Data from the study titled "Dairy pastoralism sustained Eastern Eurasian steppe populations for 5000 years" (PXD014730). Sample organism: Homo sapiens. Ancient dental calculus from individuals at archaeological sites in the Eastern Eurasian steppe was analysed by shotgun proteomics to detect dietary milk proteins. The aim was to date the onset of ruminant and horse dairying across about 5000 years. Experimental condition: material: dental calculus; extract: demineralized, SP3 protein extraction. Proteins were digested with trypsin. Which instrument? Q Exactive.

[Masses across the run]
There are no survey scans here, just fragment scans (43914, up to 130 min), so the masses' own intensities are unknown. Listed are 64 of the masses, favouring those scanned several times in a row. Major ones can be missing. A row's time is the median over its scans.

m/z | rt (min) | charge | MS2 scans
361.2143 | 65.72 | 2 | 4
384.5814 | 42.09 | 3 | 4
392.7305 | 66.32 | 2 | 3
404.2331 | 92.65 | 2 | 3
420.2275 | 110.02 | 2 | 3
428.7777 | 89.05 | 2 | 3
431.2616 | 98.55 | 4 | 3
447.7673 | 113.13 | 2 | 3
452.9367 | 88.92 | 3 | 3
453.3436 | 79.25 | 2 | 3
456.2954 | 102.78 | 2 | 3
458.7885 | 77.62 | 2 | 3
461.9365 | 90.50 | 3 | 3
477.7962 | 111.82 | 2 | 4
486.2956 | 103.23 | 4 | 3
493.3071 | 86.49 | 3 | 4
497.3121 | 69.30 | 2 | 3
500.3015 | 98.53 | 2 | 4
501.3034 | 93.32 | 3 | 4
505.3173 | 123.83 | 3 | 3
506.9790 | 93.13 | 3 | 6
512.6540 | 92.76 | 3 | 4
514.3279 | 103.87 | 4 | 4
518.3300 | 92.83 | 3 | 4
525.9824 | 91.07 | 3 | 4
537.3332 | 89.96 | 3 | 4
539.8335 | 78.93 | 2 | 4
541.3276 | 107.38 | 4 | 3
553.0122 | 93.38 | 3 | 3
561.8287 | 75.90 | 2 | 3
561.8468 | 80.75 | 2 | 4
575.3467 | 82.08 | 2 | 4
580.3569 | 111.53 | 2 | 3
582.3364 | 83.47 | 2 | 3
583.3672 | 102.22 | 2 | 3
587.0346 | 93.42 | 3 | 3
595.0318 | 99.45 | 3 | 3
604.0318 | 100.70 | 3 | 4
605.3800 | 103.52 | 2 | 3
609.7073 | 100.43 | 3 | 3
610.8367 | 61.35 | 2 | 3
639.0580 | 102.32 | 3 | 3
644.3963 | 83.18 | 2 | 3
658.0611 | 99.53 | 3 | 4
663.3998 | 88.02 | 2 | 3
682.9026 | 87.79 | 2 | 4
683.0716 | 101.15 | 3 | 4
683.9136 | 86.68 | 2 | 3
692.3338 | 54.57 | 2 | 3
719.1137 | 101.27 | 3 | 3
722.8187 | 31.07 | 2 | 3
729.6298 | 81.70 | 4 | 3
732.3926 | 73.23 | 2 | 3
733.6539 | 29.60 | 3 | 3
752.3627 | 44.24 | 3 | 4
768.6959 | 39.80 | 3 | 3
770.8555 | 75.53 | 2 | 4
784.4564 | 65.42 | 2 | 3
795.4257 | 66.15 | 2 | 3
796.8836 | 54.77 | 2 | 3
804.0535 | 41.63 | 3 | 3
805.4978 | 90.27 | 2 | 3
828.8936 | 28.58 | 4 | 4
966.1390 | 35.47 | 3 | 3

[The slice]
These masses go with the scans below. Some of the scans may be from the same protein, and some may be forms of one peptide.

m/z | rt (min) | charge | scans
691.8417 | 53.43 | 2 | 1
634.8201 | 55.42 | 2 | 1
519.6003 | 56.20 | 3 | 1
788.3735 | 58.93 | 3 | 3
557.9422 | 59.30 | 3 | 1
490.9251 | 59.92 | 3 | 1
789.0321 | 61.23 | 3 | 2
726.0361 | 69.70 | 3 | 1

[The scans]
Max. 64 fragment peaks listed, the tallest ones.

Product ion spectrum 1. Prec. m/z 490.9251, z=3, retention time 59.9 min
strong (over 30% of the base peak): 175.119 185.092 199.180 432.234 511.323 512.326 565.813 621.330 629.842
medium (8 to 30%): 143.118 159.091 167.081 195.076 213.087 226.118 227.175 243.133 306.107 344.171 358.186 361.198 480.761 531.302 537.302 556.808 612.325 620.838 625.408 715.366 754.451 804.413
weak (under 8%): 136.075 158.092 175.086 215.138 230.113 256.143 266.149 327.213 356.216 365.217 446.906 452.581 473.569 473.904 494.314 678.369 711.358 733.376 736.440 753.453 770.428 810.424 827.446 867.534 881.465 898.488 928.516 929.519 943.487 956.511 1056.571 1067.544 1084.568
ID: DPQGIRAW[Oxidation]VAWR
How sure: 90%
Source protein: Lysozyme C (LYZ, P61626)
Annotation: {"y(1)": 175.119, "y(2)": 361.198, "y(3)": 432.234, "y(4)": 531.302, "y(5)": 733.376, "y(6)": 804.413, "y(7) 2+": 480.761, "y(8) 2+": 537.302, "y(9) 2+": 565.813, "y(10) 2+": 629.842, "y(11) 2+": 678.369, "y(11) 3+": 452.581, "b(2)": 213.087, "y(1)-NH3": 158.092, "y(2)-NH3": 344.171, "y(7)-NH3": 943.487, "y(8)-NH3": 1056.571, "y(10)-NH3 2+": 621.330, "b(2)-H2O": 195.076, "a(2)": 185.092, "int. PQ": 226.118, "int. GIR": 327.213, "imm(W)": 159.091}

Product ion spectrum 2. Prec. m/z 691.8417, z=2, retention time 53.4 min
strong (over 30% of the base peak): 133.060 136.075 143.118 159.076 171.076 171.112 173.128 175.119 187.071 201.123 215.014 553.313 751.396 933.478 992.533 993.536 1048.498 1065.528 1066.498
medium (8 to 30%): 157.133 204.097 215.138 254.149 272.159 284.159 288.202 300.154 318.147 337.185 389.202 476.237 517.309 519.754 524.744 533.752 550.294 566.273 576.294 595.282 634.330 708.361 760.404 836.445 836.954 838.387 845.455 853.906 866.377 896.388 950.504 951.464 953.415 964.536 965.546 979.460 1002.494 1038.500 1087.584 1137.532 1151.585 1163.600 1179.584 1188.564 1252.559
ID: LGM[Oxidation]DGYRGISLAN
How sure: 99%
Source protein: Lysozyme C (LYZ, P61626)
Annotation: {"y(1)": 133.060, "y(2)": 204.097, "y(9)": 950.504, "y(10)": 1065.528, "b(2)": 171.112, "b(3)": 318.147, "b(8)": 866.377, "b(9)": 979.460, "b(10)": 1066.498, "b(10) 2+": 533.752, "b(11)": 1179.584, "y(2)-NH3": 187.071, "y(3)-NH3": 300.154, "y(9)-NH3": 933.478, "y(12)-NH3": 1252.559, "b(3)-CH4SO": 254.149, "b(10)-CH4SO": 1002.494, "b(10)-H2O 2+": 524.744, "a(2)": 143.118, "a(8)": 838.387, "a(9)": 951.464, "a(10)": 1038.500, "a(11)": 1151.585, "int. SLA": 272.159, "imm(Y)": 136.075}

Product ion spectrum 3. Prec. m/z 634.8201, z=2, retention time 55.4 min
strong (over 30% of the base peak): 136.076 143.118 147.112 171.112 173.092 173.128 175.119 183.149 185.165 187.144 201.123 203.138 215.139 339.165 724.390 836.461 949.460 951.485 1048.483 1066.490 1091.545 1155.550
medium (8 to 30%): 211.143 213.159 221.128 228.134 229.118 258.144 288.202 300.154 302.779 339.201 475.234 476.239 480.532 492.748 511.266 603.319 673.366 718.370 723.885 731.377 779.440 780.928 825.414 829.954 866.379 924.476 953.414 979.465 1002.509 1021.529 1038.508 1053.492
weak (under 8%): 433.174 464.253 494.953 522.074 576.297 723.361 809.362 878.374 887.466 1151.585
Relative to scan 2, the neutral mass is about 114.04 Da lighter. Recurring here: that scan's b(2), b(8), b(9) and b(10). Shifted by that mass: scan 2's y(9) to 836.461 (y(8) here), y(10) to 951.485 (y(9) here).
ID: LGM[Oxidation]DGYRGISLA
How sure: 99%
Source protein: Lysozyme C (LYZ, P61626)
Annotation: {"y(2)": 203.138, "y(7)": 779.440, "y(8)": 836.461, "y(9)": 951.485, "y(11)": 1155.550, "b(2)": 171.112, "b(4)": 433.174, "b(7)": 809.362, "b(8)": 866.379, "b(9)": 979.465, "b(10)": 1066.490, "y(11)-CH4SO": 1091.545, "b(10)-H2O": 1048.483, "a(2)": 143.118, "a(10)": 1038.508, "int. GIS": 258.144, "imm(Y)": 136.076}

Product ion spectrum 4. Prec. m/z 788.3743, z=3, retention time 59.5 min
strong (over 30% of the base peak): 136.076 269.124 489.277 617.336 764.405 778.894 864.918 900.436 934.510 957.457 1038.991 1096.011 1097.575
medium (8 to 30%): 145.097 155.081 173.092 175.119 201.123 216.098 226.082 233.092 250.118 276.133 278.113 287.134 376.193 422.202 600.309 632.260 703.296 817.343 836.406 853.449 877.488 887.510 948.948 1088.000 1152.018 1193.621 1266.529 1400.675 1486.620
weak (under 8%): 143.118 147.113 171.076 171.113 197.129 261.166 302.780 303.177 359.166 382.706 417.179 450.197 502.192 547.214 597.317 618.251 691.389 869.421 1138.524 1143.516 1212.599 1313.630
ID: ATNYNAGDRSTDYGIFQINSR
How sure: 99%
Source protein: Lysozyme C (LYZ, P61626)
Annotation: {"y(1)": 175.119, "y(3)": 376.193, "y(4)": 489.277, "y(5)": 617.336, "y(6)": 764.405, "y(6) 2+": 382.706, "y(7)": 877.488, "y(8)": 934.510, "y(9)": 1097.575, "y(10)": 1212.599, "y(12)": 1400.675, "y(13) 2+": 778.894, "y(14) 2+": 836.406, "y(15) 2+": 864.918, "y(16) 2+": 900.436, "y(17) 2+": 957.457, "y(18) 2+": 1038.991, "y(19) 2+": 1096.011, "b(2)": 173.092, "b(3)": 287.134, "b(4)": 450.197, "b(12)": 1266.529, "b(14)": 1486.620, "y(3)-NH3": 359.166, "y(5)-NH3": 600.309, "y(17)-NH3 2+": 948.948, "b(2)-H2O": 155.081, "b(3)-H2O": 269.124, "b(5)-NH3": 547.214, "b(6)-NH3": 618.251, "a(2)": 145.097, "a(4)": 422.202, "int. GI-CO": 143.118, "int. GI": 171.113, "int. TN": 216.098, "int. NY-CO": 250.118, "int. FQ": 276.133, "int. NY": 278.113, "imm(Y)": 136.076}

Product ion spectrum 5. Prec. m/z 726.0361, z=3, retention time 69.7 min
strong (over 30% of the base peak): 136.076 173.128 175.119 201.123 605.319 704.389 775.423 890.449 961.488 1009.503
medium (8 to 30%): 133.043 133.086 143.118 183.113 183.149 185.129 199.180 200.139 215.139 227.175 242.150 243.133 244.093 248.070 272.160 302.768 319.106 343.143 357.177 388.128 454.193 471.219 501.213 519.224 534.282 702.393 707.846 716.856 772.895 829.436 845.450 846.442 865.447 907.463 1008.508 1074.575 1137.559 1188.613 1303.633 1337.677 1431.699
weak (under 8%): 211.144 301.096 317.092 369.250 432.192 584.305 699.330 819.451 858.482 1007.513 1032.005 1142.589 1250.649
ID: LSC[Carbamidomethyl]SALLQDNIADAVAC[Carbamidomethyl]AKR
How sure: 99%
Source protein: Lysozyme C (LYZ, P61626)
Annotation: {"y(1)": 175.119, "y(4)": 534.282, "y(5)": 605.319, "y(6)": 704.389, "y(7)": 775.423, "y(8)": 890.449, "y(9)": 961.488, "y(10)": 1074.575, "y(11)": 1188.613, "y(12)": 1303.633, "y(13)": 1431.699, "y(14) 2+": 772.895, "y(15) 2+": 829.436, "y(19) 2+": 1032.005, "b(2)": 201.123, "b(5)": 519.224, "y(13)-NH3 2+": 707.846, "b(2)-H2O": 183.113, "b(3)-H2O": 343.143, "b(5)-H2O": 501.213, "a(2)": 173.128, "int. AL": 185.129, "int. LL-CO": 199.180, "int. AK": 200.139, "int. LL": 227.175, "int. LQ": 242.150, "int. QD": 244.093, "int. SC[Carbamidomethyl]": 248.070, "int. SAL": 272.160, "int. C[Carbamidomethyl]SA-H2O": 301.096, "int. C[Carbamidomethyl]SA": 319.106, "int. LQD": 357.177, "int. C[Carbamidomethyl]SAL": 432.192, "int. LQDN": 471.219, "imm(C(cam))": 133.043}

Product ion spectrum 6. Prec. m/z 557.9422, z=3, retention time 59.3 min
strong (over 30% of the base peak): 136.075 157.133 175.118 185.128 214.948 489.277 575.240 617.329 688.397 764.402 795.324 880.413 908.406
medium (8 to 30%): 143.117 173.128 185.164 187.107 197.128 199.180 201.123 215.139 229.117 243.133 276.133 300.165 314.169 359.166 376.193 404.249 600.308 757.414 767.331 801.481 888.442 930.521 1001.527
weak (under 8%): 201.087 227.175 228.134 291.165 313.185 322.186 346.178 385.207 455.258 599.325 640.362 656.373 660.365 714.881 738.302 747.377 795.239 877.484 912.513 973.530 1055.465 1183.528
Relative to scan 4, this peptide measures about 691.30 Da lighter. Shared peaks include scan 4's y(1), y(3), y(4), y(5), y(6) and y(7). Shifted by that mass: that scan's b(12) to 575.240 (b(5) here), b(14) to 795.324 (b(7) here).
ID: DRSTDYGIFQINSR
How sure: 99%
Source protein: Lysozyme C (LYZ, P61626)
Annotation: {"y(1)": 175.118, "y(3)": 376.193, "y(4)": 489.277, "y(5)": 617.329, "y(6)": 764.402, "y(7)": 877.484, "b(3)": 359.166, "b(5)": 575.240, "b(6)": 738.302, "b(7)": 795.324, "b(8)": 908.406, "b(9)": 1055.465, "b(10)": 1183.528, "y(5)-H2O": 599.325, "y(5)-NH3": 600.308, "y(5)-H2O 2+": 300.165, "y(6)-NH3": 747.377, "a(7)": 767.331, "a(8)": 880.413, "int. IN": 228.134, "int. FQ": 276.133, "imm(Y)": 136.075}

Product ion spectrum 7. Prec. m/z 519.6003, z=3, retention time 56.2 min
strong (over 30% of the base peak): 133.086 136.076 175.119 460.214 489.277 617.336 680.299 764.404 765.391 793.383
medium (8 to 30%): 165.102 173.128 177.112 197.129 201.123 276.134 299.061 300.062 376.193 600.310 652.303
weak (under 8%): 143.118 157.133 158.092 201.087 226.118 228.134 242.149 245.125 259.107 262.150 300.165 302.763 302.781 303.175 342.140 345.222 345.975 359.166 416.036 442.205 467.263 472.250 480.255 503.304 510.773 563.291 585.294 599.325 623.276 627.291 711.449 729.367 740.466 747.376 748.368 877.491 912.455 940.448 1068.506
Against scan 6, this peptide measures about 115.03 Da lighter. Recurring here: scan 6's y(1), y(3), y(4), y(5), y(6) and y(7). Moved by the same mass: scan 6's b(5) to 460.214 (b(4) here), b(6) to 623.276 (b(5) here), b(7) to 680.299 (b(6) here), b(8) to 793.383 (b(7) here), b(9) to 940.448 (b(8) here).
ID: RSTDYGIFQINSR
How sure: 99%
Source protein: Lysozyme C (LYZ, P61626)
Annotation: {"y(1)": 175.119, "y(2)": 262.150, "y(3)": 376.193, "y(4)": 489.277, "y(5)": 617.336, "y(6)": 764.404, "y(7)": 877.491, "b(4)": 460.214, "b(5)": 623.276, "b(6)": 680.299, "b(7)": 793.383, "b(8)": 940.448, "b(9)": 1068.506, "y(1)-NH3": 158.092, "y(2)-NH3": 245.125, "y(3)-NH3": 359.166, "y(4)-NH3": 472.250, "y(5)-H2O": 599.325, "y(5)-NH3": 600.310, "y(5)-H2O 2+": 300.165, "y(6)-NH3": 747.376, "b(4)-H2O": 442.205, "a(6)": 652.303, "a(7)": 765.391, "a(8)": 912.455, "int. IN": 228.134, "int. QI": 242.149, "int. FQ": 276.134, "imm(Y)": 136.076}

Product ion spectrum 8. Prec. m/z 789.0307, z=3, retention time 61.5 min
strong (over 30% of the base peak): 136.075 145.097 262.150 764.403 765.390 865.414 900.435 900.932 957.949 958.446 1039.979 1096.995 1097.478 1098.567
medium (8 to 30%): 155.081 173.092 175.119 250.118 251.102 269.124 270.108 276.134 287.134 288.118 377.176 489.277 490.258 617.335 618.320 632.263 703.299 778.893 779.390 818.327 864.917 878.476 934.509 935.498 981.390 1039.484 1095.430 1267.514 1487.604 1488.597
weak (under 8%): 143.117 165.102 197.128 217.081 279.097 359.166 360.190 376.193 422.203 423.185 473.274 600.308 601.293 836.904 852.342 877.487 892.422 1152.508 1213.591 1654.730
Compared with scan 4, this peptide measures about 1.97 Da heavier. Shared peaks include scan 4's b(2), b(3) and y(1). Moved by the same mass, divided by the ion's charge: that scan's y(17) 2+ to 958.446, y(18) 2+ to 1039.979, y(19) 2+ to 1096.995.
ID: ATNYN[Deamidated]AGDRSTDYGIFQIN[Deamidated]SR
How sure: 60%
Close rivals: ATNYN[Deamidated]AGDRSTDYGIFQ[Deamidated]INSR - 25%; ATN[Deamidated]YNAGDRSTDYGIFQIN[Deamidated]SR - 5%
Source protein: Lysozyme C (LYZ, P61626)
Annotation (best match): {"y(1)": 175.119, "y(2)": 262.150, "y(3)": 377.176, "y(4)": 490.258, "y(5)": 618.320, "y(6)": 765.390, "y(7)": 878.476, "y(8)": 935.498, "y(9)": 1098.567, "y(10)": 1213.591, "y(13) 2+": 779.390, "y(14) 2+": 836.904, "y(15) 2+": 865.414, "y(16) 2+": 900.932, "y(17) 2+": 958.446, "y(18) 2+": 1039.979, "y(19) 2+": 1096.995, "b(2)": 173.092, "b(3)": 287.134, "b(11)": 1152.508, "b(12)": 1267.514, "b(14)": 1487.604, "y(3)-H2O": 359.166, "y(5)-H2O": 600.308, "y(5)-NH3": 601.293, "y(16)-NH3 2+": 892.422, "b(2)-H2O": 155.081, "b(3)-H2O": 269.124, "b(3)-NH3": 270.108, "a(2)": 145.097, "int. TD": 217.081, "int. YN[Deamidated]-CO": 251.102, "int. FQ": 276.134, "int. YN[Deamidated]": 279.097, "imm(Y)": 136.075, "b(14) isotope": 1488.597}

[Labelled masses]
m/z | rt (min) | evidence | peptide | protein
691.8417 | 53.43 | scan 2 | LGM[Oxidation]DGYRGISLAN | LYZ
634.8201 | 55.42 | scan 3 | LGM[Oxidation]DGYRGISLA | LYZ
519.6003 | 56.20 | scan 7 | RSTDYGIFQINSR | LYZ
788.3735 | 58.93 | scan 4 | ATNYNAGDRSTDYGIFQINSR | LYZ
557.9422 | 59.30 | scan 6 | DRSTDYGIFQINSR | LYZ
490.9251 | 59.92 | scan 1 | DPQGIRAW[Oxidation]VAWR | LYZ
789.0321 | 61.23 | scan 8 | ATNYN[Deamidated]AGDRSTDYGIFQIN[Deamidated]SR (site uncertain) | LYZ
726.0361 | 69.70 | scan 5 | LSC[Carbamidomethyl]SALLQDNIADAVAC[Carbamidomethyl]AKR | LYZ

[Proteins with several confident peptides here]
- Scans 1, 2, 3, 4, 5, 6, 7 and 8: 7 peptides of Lysozyme C (LYZ, P61626). These scans cover residues 33-45, 60-80, 97-116 and 120-131 of its 148 residues.